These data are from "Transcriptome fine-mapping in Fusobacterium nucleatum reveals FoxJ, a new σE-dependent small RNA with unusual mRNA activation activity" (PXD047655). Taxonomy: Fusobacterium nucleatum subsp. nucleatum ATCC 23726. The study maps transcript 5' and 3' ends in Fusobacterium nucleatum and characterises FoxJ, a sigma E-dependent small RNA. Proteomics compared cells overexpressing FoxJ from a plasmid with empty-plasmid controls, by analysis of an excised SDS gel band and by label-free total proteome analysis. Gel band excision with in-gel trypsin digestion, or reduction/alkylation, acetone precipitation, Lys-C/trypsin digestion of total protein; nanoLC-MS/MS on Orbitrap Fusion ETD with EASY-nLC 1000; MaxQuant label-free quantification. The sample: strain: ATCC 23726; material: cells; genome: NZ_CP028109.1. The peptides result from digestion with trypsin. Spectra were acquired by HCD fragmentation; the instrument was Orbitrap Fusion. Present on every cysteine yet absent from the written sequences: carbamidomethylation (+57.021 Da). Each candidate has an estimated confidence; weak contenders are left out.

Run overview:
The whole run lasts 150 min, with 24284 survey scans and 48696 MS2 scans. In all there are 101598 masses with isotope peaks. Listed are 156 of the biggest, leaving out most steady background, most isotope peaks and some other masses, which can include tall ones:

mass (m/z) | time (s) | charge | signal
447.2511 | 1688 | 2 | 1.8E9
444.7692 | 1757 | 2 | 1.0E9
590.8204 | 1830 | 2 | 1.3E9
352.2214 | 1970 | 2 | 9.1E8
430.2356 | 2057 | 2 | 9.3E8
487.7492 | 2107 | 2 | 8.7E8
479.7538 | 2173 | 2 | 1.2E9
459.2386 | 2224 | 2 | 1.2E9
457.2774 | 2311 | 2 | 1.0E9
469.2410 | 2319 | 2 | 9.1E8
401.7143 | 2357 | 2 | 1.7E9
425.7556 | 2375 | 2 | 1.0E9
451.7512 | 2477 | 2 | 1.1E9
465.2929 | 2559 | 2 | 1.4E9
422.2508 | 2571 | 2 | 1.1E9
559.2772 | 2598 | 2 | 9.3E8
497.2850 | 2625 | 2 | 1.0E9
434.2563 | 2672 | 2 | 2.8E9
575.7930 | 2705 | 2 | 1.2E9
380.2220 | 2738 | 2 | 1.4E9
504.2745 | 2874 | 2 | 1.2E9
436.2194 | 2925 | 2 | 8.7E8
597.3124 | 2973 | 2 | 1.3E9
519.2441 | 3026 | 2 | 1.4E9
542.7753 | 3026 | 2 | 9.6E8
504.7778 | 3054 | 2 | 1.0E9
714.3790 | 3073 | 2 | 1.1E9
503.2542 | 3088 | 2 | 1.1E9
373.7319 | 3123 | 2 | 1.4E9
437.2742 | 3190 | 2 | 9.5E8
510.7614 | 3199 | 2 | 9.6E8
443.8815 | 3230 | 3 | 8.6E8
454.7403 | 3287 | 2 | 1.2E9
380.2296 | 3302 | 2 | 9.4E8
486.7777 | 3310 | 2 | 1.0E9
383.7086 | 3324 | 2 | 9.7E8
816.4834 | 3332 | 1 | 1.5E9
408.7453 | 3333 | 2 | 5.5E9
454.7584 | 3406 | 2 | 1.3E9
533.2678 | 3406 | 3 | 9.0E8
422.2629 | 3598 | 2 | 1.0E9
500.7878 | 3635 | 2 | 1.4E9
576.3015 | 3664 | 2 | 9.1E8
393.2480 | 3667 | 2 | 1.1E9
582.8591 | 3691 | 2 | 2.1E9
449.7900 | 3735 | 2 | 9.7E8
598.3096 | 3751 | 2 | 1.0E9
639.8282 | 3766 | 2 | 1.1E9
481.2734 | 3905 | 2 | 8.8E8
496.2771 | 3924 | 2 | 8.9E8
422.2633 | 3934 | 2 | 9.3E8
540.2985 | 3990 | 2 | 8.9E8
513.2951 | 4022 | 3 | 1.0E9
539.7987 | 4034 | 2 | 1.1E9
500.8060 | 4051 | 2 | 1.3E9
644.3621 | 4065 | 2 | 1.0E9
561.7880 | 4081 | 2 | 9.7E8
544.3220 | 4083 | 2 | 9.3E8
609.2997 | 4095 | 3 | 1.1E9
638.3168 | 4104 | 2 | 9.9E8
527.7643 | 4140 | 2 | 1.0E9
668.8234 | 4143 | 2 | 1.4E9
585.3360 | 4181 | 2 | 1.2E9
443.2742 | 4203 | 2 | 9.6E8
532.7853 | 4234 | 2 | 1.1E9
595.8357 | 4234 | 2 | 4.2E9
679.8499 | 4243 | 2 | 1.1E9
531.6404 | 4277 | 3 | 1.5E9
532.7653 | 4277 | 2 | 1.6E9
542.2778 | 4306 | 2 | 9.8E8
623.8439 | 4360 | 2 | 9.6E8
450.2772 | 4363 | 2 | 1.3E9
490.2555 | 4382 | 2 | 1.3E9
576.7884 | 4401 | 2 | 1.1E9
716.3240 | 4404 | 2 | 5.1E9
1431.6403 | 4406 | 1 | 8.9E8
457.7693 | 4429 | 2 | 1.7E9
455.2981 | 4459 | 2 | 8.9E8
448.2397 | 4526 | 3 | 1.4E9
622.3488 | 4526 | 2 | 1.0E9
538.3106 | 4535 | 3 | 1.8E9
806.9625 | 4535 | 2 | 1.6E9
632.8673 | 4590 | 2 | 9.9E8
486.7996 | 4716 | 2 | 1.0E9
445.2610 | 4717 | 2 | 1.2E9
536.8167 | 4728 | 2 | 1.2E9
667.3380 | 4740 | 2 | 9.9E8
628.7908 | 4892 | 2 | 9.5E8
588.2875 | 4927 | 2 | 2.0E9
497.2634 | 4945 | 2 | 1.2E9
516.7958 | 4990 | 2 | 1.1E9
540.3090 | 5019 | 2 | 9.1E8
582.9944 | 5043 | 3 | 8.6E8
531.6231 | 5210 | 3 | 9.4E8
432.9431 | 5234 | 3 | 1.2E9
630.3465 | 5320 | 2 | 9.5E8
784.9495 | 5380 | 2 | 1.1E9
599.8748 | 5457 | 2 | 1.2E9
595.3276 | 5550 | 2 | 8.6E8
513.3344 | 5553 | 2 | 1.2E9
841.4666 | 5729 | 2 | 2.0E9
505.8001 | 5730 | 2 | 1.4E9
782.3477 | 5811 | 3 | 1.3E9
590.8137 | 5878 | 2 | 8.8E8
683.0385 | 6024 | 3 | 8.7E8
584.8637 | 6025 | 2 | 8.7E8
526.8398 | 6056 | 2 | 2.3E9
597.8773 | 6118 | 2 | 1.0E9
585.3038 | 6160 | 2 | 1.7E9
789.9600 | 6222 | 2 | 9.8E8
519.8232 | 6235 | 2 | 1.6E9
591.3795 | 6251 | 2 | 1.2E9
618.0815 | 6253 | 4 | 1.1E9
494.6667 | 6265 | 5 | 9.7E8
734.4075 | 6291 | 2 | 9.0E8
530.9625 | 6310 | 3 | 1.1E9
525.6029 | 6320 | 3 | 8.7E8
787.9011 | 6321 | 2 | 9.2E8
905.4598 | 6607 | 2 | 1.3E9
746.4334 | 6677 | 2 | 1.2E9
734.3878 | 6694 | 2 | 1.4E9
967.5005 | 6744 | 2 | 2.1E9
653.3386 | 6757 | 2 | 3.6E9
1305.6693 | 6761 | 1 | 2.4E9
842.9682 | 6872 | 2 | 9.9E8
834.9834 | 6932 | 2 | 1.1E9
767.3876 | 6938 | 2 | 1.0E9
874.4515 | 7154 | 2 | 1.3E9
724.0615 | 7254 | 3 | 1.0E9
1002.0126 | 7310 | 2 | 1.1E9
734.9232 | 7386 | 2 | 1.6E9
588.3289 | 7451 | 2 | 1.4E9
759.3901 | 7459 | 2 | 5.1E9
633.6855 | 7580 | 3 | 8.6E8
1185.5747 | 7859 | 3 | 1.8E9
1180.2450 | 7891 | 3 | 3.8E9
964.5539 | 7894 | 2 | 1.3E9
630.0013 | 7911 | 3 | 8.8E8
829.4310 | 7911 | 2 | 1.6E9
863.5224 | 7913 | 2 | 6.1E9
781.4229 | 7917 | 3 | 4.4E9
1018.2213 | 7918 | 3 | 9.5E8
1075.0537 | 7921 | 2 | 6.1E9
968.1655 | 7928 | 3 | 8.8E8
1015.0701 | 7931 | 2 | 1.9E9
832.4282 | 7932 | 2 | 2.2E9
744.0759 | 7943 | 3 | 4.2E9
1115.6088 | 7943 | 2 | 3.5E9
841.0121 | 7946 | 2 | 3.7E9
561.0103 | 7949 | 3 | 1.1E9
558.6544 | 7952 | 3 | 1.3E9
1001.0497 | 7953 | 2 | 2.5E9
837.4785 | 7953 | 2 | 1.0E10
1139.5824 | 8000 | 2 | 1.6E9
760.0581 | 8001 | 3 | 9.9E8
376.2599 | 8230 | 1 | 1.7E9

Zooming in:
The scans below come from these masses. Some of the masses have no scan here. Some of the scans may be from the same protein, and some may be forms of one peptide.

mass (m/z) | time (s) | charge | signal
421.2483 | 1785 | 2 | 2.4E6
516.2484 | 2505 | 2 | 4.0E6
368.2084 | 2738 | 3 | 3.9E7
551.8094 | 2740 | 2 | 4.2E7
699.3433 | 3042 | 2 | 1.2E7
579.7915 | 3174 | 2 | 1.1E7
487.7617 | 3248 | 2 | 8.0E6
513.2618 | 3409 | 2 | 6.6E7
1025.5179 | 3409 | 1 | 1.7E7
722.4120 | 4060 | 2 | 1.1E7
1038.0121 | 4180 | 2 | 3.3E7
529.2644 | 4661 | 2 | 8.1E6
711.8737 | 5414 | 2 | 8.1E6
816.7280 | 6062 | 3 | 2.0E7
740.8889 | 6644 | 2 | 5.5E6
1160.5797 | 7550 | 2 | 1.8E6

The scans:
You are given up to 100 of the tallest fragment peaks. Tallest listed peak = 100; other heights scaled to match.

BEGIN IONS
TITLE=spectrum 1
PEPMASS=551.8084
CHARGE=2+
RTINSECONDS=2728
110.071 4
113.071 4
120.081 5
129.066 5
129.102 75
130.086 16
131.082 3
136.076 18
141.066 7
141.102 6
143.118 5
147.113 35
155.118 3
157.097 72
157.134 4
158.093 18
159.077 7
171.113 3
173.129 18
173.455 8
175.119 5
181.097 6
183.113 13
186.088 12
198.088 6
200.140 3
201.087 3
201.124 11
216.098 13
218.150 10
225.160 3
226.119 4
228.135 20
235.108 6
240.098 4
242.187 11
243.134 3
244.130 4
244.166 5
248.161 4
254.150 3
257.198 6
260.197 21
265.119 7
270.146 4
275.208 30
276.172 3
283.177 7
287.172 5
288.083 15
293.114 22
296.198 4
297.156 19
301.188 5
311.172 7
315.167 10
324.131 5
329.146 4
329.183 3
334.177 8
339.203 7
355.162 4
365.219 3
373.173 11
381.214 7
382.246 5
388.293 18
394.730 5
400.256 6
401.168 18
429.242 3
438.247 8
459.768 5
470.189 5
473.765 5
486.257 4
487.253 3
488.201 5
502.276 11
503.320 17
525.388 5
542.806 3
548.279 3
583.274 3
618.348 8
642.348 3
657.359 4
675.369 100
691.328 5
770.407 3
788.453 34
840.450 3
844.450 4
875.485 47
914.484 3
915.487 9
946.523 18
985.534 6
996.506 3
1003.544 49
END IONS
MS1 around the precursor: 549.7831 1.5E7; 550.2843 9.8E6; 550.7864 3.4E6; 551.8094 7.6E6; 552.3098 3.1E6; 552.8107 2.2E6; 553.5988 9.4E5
Candidate: VGASIGDDLKK
Est. probability: 99%
Peak annotations: {"internal GA": 129.066, "a2": 129.102, "y1-NH3": 130.086, "internal AS-CO": 131.082, "internal AS-H2O": 141.066, "internal IG-CO": 143.118, "y1": 147.113, "b2": 157.097, "internal AS": 159.077, "internal IG": 171.113, "internal SI-CO": 173.129, "internal SI-H2O": 183.113, "internal GAS-H2O": 198.088, "a3": 200.140, "internal SI": 201.124, "internal GAS": 216.098, "b3": 228.135, "internal LK": 242.187, "y2-H2O": 257.198, "y2": 275.208, "a4": 287.172, "internal GDD": 288.083, "b4-H2O": 297.156, "b4": 315.167, "y6-H2O^2": 329.183, "internal SIGD": 373.173, "y3": 388.293, "y7^2": 394.730, "internal IGDD": 401.168, "y8-H2O^2": 429.242, "y8^2": 438.247, "y9^2": 473.765, "y10^2": 502.276, "y4": 503.320, "prec-H2O^2": 542.806, "y5": 618.348, "y6-H2O": 657.359, "y6": 675.369, "y7": 788.453, "y8": 875.485, "y9": 946.523, "y10-H2O": 985.534, "y10": 1003.544}

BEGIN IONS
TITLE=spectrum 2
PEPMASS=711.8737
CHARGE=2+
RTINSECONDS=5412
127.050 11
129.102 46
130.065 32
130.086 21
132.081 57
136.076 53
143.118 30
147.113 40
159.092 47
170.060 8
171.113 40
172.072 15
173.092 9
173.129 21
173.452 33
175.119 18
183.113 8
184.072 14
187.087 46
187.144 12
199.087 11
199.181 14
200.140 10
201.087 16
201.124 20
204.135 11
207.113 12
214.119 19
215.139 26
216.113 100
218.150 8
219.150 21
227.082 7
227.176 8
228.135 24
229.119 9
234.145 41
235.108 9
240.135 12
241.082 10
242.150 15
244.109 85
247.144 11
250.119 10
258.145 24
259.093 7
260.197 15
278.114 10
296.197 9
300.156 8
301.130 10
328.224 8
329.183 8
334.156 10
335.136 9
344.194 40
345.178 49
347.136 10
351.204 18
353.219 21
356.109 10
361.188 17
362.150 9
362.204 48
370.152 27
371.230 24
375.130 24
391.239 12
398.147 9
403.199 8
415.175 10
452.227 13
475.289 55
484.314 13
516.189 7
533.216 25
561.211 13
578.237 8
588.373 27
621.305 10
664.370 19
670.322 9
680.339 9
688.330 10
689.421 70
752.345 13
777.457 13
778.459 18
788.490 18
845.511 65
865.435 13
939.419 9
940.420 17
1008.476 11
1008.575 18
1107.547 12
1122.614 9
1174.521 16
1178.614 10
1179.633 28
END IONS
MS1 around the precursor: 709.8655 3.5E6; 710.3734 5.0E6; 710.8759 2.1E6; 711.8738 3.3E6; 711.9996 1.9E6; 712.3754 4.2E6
Candidate: GWGNYGVTLIQSK
Est. probability: 99%
Peak annotations: {"y1-H2O": 129.102, "y1-NH3": 130.086, "Y immonium": 136.076, "y1": 147.113, "W immonium": 159.092, "internal GN": 172.072, "internal VT-CO": 173.129, "internal VT-H2O": 183.113, "internal TL-CO": 187.144, "internal LI-CO": 199.181, "internal VT": 201.124, "internal TL": 215.139, "a2": 216.113, "internal LI": 227.176, "y2": 234.145, "internal GVT-H2O": 240.135, "internal IQ": 242.150, "b2": 244.109, "internal NY-CO": 250.119, "internal GVT": 258.145, "internal NY": 278.114, "b3": 301.130, "internal TLI": 328.224, "internal IQS": 329.183, "internal GNY": 335.136, "y3-H2O": 344.194, "y3-NH3": 345.178, "y3": 362.204, "internal GVTL": 371.230, "b4-NH3": 398.147, "b4": 415.175, "y4": 475.289, "b5-NH3": 561.211, "b5": 578.237, "y5": 588.373, "y6": 689.421, "y7": 788.490, "y8": 845.511, "y9": 1008.575, "y10": 1122.614, "y11": 1179.633}

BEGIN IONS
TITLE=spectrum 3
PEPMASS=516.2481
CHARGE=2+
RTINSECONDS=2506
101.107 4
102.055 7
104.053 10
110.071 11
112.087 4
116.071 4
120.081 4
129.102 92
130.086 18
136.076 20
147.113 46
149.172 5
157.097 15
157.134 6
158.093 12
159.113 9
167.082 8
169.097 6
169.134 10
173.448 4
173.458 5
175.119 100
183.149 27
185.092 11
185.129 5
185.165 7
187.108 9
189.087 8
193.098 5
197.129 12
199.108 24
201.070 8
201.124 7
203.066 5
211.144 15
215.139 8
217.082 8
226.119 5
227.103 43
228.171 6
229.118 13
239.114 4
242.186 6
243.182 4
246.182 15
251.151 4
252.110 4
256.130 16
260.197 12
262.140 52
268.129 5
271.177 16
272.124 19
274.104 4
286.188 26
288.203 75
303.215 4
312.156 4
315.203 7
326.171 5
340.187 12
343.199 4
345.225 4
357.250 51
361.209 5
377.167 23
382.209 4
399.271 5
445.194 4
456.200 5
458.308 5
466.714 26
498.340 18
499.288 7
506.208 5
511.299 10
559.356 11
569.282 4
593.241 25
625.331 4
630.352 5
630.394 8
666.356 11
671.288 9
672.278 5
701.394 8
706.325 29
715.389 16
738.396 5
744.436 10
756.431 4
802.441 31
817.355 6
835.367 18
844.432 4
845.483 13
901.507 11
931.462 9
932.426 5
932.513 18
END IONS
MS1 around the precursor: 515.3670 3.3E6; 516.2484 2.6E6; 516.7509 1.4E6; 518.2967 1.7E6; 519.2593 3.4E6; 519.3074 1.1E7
Candidate: VPEISEN[+0.9840]DK
Est. probability: 99%
Peak annotations: {"K immonium": 101.107, "E immonium": 102.055, "y1-H2O": 129.102, "y1-NH3": 130.086, "y1": 147.113, "a2": 169.134, "b2": 197.129, "y2": 262.140, "b3": 326.171, "internal PEI": 340.187, "y3": 377.167, "internal ISEN[+0.9840]": 445.194, "y8^2": 466.714, "y4": 506.208, "y5": 593.241, "internal PEISEN[+0.9840]": 671.288, "y6": 706.325, "y7-H2O": 817.355, "y7": 835.367, "y8": 932.426}

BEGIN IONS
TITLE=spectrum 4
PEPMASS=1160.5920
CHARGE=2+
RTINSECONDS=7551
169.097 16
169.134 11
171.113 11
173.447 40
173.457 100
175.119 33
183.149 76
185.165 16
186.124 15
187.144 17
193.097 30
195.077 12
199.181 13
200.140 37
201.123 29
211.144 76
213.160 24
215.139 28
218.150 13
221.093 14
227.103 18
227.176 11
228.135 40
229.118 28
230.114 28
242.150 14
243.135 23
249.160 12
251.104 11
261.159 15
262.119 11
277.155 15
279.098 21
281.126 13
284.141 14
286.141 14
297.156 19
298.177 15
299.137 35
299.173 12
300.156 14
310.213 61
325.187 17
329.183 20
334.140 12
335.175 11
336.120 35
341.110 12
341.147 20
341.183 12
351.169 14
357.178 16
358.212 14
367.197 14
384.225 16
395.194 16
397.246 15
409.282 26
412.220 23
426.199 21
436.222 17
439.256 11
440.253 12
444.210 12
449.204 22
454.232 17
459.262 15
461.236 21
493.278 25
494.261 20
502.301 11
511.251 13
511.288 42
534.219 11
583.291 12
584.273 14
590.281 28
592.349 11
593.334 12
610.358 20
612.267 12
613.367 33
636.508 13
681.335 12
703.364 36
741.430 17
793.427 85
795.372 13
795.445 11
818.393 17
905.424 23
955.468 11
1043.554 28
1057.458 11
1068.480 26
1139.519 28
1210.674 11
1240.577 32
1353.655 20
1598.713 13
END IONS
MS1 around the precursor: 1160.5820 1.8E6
Candidate: NSPIVVLDEITAYSDIENEAK
Est. probability: 90%
Peak annotations: {"y2-H2O": 200.140, "y2-NH3": 201.123, "y2": 218.150, "b3-H2O": 281.126, "internal SPI": 298.177, "b3": 299.137, "internal PIV": 310.213, "y3-H2O": 329.183, "internal IEN": 357.178, "a4": 384.225, "b4-NH3": 395.194, "internal SPIV": 397.246, "internal PIVV": 409.282, "b4": 412.220, "y4-NH3": 444.210, "y4": 461.236, "b5-H2O": 493.278, "b5-NH3": 494.261, "b5": 511.288, "y5": 590.281, "b6-H2O": 592.349, "b6-NH3": 593.334, "b6": 610.358, "y6": 703.364, "y7": 818.393, "y8": 905.424, "y9": 1068.480, "y10": 1139.519, "y11": 1240.577, "y12": 1353.655}

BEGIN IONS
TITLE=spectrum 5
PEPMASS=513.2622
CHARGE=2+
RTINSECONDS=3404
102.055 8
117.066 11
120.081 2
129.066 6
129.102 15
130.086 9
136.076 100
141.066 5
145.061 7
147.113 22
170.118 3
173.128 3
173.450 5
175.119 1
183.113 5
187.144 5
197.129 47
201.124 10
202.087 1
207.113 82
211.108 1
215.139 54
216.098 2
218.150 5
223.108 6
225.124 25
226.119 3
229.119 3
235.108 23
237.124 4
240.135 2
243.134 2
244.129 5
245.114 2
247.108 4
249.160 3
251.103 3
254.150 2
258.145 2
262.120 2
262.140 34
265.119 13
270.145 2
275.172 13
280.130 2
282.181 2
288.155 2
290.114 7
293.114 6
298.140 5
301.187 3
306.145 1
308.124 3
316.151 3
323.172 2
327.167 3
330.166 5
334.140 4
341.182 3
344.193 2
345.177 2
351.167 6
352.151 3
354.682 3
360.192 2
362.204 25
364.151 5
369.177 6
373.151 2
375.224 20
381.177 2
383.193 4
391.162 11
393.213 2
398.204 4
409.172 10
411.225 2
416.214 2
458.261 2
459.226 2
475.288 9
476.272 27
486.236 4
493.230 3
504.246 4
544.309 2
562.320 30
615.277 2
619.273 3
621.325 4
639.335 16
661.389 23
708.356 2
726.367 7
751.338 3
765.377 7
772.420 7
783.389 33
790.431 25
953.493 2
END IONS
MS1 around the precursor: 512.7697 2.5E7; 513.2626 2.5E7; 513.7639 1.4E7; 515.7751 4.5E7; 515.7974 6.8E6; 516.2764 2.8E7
Candidate: ELGSYTLDK
Est. probability: 99%
Peak annotations: {"a1": 102.055, "internal GS-CO": 117.066, "y1-H2O": 129.102, "y1-NH3": 130.086, "Y immonium": 136.076, "internal GS": 145.061, "y1": 147.113, "internal LD-CO": 201.124, "a2": 215.139, "internal SY-CO": 223.108, "b2-H2O": 225.124, "internal LD": 229.119, "internal YT-CO": 237.124, "internal LGS-H2O": 240.135, "b2": 243.134, "y2-H2O": 244.129, "y2-NH3": 245.114, "internal YT-H2O": 247.108, "internal SY": 251.103, "internal LGS": 258.145, "y2": 262.140, "internal YT": 265.119, "internal GSY-H2O": 290.114, "internal GSY": 308.124, "internal TLD": 330.166, "internal SYT-H2O": 334.140, "internal SYT": 352.151, "y6-H2O^2": 354.682, "b4-H2O": 369.177, "y3": 375.224, "y7-H2O^2": 383.193, "internal GSYT": 409.172, "y4-H2O": 458.261, "y4": 476.272, "internal YTLD": 493.230, "y5-H2O": 621.325, "y5": 639.335, "y6-H2O": 708.356, "y6": 726.367, "y7-H2O": 765.377, "y7": 783.389}
Looks chimeric with: AYEVSLSGAK (2+, m/z 512.77): y2 218.150, b2 235.108, y3 275.172, y4 362.204, b3 364.151, y5 475.288, y6 562.320, y7 661.389, y8 790.431, y9 953.493

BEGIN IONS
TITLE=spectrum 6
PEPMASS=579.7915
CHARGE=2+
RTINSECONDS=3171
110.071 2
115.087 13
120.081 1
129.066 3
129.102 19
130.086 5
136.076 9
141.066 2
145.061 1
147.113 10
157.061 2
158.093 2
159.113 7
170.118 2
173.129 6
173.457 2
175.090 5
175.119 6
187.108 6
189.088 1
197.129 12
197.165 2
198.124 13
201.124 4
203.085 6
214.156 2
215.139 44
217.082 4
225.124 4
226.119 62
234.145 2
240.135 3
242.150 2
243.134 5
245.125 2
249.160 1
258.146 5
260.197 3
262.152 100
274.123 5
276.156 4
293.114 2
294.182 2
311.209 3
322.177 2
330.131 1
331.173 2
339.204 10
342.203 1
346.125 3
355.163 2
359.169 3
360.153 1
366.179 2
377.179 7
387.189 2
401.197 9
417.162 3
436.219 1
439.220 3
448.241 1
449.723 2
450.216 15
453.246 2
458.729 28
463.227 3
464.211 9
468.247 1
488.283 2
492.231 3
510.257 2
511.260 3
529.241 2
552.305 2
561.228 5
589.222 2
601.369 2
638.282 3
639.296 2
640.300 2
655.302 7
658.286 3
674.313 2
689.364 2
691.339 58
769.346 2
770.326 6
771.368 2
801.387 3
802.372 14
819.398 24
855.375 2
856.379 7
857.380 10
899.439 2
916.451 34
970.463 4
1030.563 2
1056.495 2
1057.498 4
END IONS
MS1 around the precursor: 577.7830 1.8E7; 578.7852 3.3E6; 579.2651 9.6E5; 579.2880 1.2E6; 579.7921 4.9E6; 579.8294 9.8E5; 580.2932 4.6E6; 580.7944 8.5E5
Candidate: ELPQINSN[+0.9840]SR
Est. probability: 99%
Peak annotations: {"y1-NH3": 158.093, "y1": 175.119, "internal PQ-CO": 198.124, "internal QI-CO": 214.156, "a2": 215.139, "b2-H2O": 225.124, "internal PQ": 226.119, "internal QI": 242.150, "b2": 243.134, "y2-NH3": 245.125, "y2": 262.152, "b3-H2O": 322.177, "internal LPQ": 339.204, "y3-H2O": 359.169, "y3-NH3": 360.153, "y3": 377.179, "y7-H2O^2": 401.197, "y8-H2O^2": 449.723, "y8-NH3^2": 450.216, "internal PQIN": 453.246, "y8^2": 458.729, "y4": 464.211, "b4": 468.247, "y5-NH3": 561.228, "internal PQINSN[+0.9840]": 655.302, "y6-NH3": 674.313, "y6": 691.339, "y7-H2O": 801.387, "y7-NH3": 802.372, "y7": 819.398, "y8": 916.451}

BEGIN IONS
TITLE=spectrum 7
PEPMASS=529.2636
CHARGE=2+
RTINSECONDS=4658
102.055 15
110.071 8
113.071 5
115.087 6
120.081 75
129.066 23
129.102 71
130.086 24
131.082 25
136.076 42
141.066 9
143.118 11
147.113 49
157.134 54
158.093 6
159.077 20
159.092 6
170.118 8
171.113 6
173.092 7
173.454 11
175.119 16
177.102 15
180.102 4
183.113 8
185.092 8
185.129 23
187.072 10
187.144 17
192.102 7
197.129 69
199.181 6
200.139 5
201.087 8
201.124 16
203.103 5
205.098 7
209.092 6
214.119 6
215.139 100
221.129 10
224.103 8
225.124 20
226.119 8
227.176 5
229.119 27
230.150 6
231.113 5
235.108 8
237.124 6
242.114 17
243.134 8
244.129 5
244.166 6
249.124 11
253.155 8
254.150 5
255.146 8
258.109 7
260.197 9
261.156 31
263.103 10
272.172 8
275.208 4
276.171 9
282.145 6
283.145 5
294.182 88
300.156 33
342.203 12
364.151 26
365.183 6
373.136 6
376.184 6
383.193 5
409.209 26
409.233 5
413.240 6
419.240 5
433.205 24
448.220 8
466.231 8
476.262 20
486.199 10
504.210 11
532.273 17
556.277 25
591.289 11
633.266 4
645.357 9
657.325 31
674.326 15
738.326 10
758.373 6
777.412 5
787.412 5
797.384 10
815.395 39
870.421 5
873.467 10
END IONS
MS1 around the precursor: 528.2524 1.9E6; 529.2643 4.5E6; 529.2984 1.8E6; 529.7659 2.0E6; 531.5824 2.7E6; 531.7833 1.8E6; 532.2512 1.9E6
Candidate: EIGTTFDFK
Est. probability: 99%
Peak annotations: {"a1": 102.055, "F immonium": 120.081, "y1-H2O": 129.102, "y1-NH3": 130.086, "y1": 147.113, "a2": 215.139, "b2-H2O": 225.124, "b2": 243.134, "y2-H2O": 276.171, "b3-H2O": 282.145, "y2": 294.182, "b3": 300.156, "internal TFD": 364.151, "b4-H2O": 383.193, "y3": 409.209, "y4": 556.277, "y5": 657.325, "y6": 758.373, "y7-H2O": 797.384, "y7": 815.395}

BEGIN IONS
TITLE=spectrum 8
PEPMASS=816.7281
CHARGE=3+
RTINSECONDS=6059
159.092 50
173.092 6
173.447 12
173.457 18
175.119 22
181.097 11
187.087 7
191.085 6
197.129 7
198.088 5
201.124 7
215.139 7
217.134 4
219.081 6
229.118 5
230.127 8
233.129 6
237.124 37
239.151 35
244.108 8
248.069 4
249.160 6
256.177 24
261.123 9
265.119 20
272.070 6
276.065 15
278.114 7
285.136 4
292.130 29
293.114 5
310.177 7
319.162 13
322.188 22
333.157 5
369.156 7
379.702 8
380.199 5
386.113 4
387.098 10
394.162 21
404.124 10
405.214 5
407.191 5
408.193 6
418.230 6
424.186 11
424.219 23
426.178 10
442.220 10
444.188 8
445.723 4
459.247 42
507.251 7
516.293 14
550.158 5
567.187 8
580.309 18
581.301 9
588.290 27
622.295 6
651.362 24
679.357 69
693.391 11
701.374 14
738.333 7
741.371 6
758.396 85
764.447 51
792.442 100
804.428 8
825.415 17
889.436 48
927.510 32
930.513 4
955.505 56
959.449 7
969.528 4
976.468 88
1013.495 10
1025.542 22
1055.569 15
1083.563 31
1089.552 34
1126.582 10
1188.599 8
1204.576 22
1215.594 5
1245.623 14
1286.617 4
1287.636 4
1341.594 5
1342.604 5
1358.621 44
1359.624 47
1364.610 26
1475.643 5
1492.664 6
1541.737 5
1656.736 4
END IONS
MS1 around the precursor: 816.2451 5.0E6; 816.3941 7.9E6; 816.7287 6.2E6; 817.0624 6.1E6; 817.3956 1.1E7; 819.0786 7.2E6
Candidate: unassigned
A peptide near this m/z would explain some peaks: EAWGYGFQLGVNYK (2+, m/z 816.40): y2 310.177, y3 424.219, b4 444.188, y5 580.309, y6 693.391, y9 1025.542, y10 1188.599, y11 1245.623

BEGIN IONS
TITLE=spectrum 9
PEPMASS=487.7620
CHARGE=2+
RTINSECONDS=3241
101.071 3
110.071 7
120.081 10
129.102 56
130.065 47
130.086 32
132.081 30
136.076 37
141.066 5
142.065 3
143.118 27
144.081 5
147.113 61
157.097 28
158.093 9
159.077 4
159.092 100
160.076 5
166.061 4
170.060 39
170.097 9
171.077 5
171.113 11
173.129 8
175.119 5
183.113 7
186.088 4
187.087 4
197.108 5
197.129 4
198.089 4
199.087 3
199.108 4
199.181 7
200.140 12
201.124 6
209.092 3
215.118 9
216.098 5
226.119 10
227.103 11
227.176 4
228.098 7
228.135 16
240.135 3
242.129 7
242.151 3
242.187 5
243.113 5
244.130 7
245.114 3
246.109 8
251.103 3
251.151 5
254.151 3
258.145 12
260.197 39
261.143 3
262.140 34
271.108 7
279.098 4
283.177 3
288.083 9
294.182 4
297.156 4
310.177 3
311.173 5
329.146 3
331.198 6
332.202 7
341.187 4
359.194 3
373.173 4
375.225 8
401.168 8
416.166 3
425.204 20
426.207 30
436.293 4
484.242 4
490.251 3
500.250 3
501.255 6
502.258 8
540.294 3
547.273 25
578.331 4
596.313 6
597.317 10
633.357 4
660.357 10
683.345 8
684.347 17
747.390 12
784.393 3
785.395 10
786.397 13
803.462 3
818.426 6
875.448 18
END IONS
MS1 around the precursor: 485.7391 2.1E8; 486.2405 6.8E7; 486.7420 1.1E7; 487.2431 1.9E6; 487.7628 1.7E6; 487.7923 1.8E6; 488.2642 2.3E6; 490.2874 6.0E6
Relative to scan 1, the neutral mass is about 128.09 Da lighter. Shared peaks include that scan's b2, b3 and y1. Moved by the same mass: scan 1's y3 to 260.197 (y2 here), y4 to 375.225 (y3 here), y5 to 490.251 (y4 here), y6 to 547.273 (y5 here), y7 to 660.357 (y6 here).
Candidate: VGASIGDDLK
Est. probability: 99%
Peak annotations: {"a2": 129.102, "y1-NH3": 130.086, "y1": 147.113, "b2": 157.097, "internal GAS-H2O": 198.089, "a3": 200.140, "internal GAS": 216.098, "b3": 228.135, "internal SIG-H2O": 240.135, "y2-H2O": 242.187, "internal SIG": 258.145, "y2": 260.197, "internal GDD": 288.083, "b4-H2O": 297.156, "internal SIGD": 373.173, "y3": 375.225, "internal IGDD": 401.168, "y4": 490.251, "y5": 547.273, "y6": 660.357, "y7": 747.390, "y8": 818.426, "y9": 875.448}

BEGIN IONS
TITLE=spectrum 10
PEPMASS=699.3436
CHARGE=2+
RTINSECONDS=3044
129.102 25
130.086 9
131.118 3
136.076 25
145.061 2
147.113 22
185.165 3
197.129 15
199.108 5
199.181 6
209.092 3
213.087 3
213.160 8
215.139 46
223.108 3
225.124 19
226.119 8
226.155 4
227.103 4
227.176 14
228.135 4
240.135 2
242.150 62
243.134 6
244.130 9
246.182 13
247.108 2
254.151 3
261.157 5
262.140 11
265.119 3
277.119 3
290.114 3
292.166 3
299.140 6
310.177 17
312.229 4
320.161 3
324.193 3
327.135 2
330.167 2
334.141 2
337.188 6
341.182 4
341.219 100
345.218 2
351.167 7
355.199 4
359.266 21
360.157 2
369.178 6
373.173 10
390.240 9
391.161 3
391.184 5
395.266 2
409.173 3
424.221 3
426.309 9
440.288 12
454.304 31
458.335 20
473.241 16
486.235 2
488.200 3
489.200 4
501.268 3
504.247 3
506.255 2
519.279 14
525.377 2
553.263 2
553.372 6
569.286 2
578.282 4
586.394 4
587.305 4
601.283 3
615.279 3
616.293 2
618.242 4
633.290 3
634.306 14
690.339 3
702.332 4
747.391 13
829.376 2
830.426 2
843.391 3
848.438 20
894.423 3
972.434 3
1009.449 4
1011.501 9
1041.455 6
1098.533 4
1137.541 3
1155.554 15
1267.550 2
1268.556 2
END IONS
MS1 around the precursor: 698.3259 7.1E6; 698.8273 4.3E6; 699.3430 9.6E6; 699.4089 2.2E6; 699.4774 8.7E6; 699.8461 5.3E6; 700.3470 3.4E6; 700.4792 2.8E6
Against scan 5, the neutral mass is about 372.16 Da heavier. The peaks in common include scan 5's b2, y1 and y2. Shifted by that mass: scan 5's y3 to 747.391 (y6 here), y4 to 848.438 (y7 here), y5 to 1011.501 (y8 here), y6 to 1098.533 (y9 here), y7 to 1155.554 (y10 here).
Candidate: ELGSYTLDKEDK
Est. probability: 99%
Peak annotations: {"y1-H2O": 129.102, "y1-NH3": 130.086, "Y immonium": 136.076, "y1": 147.113, "a2": 215.139, "b2-H2O": 225.124, "b2": 243.134, "y2-H2O": 244.130, "y2": 262.140, "internal TLD": 330.167, "b4-H2O": 369.178, "y3-H2O": 373.173, "y3": 391.184, "internal GSYT": 409.173, "internal DKED": 488.200, "y4-H2O": 501.268, "y8^2": 506.255, "y4": 519.279, "y10^2": 578.282, "y5-H2O": 616.293, "b6-H2O": 633.290, "y5": 634.306, "prec-H2O^2": 690.339, "y6": 747.391, "y7-H2O": 830.426, "y7": 848.438, "y8": 1011.501, "y9": 1098.533, "y10-H2O": 1137.541, "y10": 1155.554}
Looks chimeric with: KPEPDFEEYNK (2+, m/z 698.33): b2 226.155, y2 261.157, b3 355.199, y3 424.221, y4 553.263, y6 829.376, b7 843.391, b8 972.434, y8 1041.455, y10 1267.550

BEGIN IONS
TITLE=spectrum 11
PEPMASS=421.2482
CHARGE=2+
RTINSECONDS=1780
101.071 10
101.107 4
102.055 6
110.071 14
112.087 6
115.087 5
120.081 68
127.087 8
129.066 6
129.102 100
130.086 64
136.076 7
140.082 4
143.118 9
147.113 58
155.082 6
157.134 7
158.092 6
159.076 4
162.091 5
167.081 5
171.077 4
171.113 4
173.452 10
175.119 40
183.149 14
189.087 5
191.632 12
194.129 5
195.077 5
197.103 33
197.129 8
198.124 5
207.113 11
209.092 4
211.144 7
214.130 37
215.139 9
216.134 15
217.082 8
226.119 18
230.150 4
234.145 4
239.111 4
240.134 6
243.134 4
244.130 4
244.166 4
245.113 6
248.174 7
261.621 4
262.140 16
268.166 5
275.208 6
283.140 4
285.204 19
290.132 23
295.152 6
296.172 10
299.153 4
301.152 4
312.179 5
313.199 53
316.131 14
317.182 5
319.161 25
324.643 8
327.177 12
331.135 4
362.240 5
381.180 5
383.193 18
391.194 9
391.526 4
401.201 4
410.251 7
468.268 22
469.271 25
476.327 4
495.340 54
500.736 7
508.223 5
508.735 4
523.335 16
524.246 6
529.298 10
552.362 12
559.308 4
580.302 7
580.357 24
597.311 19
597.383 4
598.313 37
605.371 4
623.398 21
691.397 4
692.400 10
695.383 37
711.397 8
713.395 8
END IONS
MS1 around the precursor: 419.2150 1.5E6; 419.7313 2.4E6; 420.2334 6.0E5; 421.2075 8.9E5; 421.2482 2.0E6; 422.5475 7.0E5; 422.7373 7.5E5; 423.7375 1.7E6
Candidate: GRVPIGDK
Est. probability: 99%
Peak annotations: {"K immonium": 101.107, "R-NH3 immonium": 112.087, "y1-H2O": 129.102, "y1-NH3": 130.086, "y1": 147.113, "b2-NH3": 197.103, "b2": 214.130, "y2-H2O": 244.130, "y2-NH3": 245.113, "y2": 262.140, "internal PIG": 268.166, "a3": 285.204, "b3-NH3": 296.172, "y3-H2O": 301.152, "b3": 313.199, "y3": 319.161, "internal PIGD": 383.193, "b4": 410.251, "a5": 495.340, "b5": 523.335, "y5": 529.298, "a6": 552.362, "b6": 580.357, "b7": 695.383}

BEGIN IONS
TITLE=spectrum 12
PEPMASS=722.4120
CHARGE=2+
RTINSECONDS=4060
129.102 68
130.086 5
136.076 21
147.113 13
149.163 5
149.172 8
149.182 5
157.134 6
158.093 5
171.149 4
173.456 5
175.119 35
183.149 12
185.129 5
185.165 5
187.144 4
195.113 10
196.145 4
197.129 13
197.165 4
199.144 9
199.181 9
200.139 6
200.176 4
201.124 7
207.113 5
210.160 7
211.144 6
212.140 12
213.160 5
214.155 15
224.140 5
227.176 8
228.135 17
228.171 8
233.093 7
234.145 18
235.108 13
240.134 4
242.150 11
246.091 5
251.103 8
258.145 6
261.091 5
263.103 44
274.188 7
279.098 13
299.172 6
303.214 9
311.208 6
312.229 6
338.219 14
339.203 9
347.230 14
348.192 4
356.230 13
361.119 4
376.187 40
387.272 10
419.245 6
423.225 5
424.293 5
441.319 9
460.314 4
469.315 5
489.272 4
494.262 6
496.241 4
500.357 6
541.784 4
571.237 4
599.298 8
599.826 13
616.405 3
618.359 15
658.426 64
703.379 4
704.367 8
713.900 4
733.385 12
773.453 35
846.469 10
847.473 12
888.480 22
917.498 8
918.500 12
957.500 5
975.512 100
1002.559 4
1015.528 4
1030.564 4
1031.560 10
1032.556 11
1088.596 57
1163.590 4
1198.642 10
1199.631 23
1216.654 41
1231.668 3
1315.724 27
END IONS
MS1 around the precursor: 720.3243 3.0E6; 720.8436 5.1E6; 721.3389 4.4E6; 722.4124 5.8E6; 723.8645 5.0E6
Candidate: KVQISDDGTIIVR
Est. probability: 99%
Peak annotations: {"y1-NH3": 158.093, "y1": 175.119, "internal IV-CO": 185.165, "internal II-CO": 199.181, "internal VQ-CO": 200.139, "a2": 200.176, "internal IS": 201.124, "b2-H2O": 210.160, "b2-NH3": 211.144, "internal IV": 213.160, "internal QI-CO": 214.155, "internal II": 227.176, "internal VQ": 228.135, "b2": 228.171, "internal QI": 242.150, "y2": 274.188, "b3-H2O": 338.219, "b3-NH3": 339.203, "b3": 356.230, "y3": 387.272, "a4": 441.319, "b4": 469.315, "y4": 500.357, "y11-H2O^2": 599.826, "y6": 658.426, "prec-NH3^2": 713.900, "y7": 773.453, "y8": 888.480, "y9-H2O": 957.500, "y9": 975.512, "y10": 1088.596, "y11-H2O": 1198.642, "y11-NH3": 1199.631, "y11": 1216.654, "y12": 1315.724}

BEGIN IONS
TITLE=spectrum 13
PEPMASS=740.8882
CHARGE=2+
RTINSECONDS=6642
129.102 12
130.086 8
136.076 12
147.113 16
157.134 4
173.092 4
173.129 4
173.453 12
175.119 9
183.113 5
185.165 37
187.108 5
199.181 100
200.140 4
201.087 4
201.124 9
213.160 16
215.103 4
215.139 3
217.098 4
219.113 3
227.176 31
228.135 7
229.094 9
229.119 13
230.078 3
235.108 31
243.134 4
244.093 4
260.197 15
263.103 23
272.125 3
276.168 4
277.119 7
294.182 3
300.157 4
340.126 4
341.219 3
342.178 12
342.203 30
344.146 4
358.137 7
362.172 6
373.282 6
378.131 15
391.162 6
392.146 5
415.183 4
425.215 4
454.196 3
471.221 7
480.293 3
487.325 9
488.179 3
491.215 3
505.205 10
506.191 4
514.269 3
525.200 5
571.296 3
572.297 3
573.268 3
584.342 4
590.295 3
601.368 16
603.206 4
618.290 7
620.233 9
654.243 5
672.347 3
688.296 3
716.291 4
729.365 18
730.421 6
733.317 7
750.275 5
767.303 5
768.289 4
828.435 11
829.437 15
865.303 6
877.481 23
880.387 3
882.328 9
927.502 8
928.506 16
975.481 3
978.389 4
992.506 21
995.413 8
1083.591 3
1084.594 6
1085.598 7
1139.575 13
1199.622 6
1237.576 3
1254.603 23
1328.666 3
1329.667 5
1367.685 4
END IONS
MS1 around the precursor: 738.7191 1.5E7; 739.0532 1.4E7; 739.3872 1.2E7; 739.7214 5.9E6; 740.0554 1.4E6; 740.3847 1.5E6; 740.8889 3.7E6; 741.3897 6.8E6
Candidate: LLDFDFENNIIK
Est. probability: 99%
Peak annotations: {"y1-H2O": 129.102, "y1-NH3": 130.086, "y1": 147.113, "a2": 199.181, "b2": 227.176, "y2": 260.197, "internal ENN-H2O": 340.126, "internal NII": 341.219, "internal NNI": 342.178, "b3": 342.203, "internal ENN": 358.137, "y3": 373.282, "internal DFD": 378.131, "internal FEN": 391.162, "internal DFE": 392.146, "internal ENNI": 471.221, "y4": 487.325, "internal LDFD": 491.215, "internal FENN": 505.205, "internal DFEN": 506.191, "internal DFDF": 525.200, "y5-NH3": 584.342, "y5": 601.368, "y7": 877.481, "y8-NH3": 975.481, "y8": 992.506, "y9": 1139.575, "y10-NH3": 1237.576, "y10": 1254.603, "y11": 1367.685}

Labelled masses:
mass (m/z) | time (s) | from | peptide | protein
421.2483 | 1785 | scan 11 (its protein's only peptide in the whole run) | GRVPIGDK | HD domain-containing protein (D5RD55) (rests on one peptide)
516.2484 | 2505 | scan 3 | VPEISEN[+0.9840]DK | secF
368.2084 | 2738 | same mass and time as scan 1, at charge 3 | VGASIGDDLKK | secF
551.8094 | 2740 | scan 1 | VGASIGDDLKK | secF
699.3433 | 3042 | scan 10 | ELGSYTLDKEDK | secF
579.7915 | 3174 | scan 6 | ELPQINSN[+0.9840]SR | secF
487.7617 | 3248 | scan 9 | VGASIGDDLK | secF
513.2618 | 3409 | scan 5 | ELGSYTLDK | secF
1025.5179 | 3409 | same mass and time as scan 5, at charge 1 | ELGSYTLDK | secF
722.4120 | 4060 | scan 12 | KVQISDDGTIIVR | secF
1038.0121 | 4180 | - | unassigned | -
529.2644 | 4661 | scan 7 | EIGTTFDFK | oppA1
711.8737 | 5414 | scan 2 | GWGNYGVTLIQSK | oppA1
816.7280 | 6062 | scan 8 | unassigned | -
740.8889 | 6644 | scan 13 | LLDFDFENNIIK | oppA1
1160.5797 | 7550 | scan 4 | NSPIVVLDEITAYSDIENEAK | ABC transporter, ATP-binding protein (D5RAM2)

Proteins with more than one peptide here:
- Scans 1, 3, 5, 6, 9, 10 and 12: 7 peptides of Protein-export membrane protein SecF (secF, D5RBP0). These scans cover residues 70-101 and 110-132 of its 317 residues.
- Scans 2, 7 and 13: 3 peptides of ABC transporter, substrate-binding protein, family 5 (oppA1, D5RA99). These scans cover residues 77-101 and 146-154 of its 559 residues.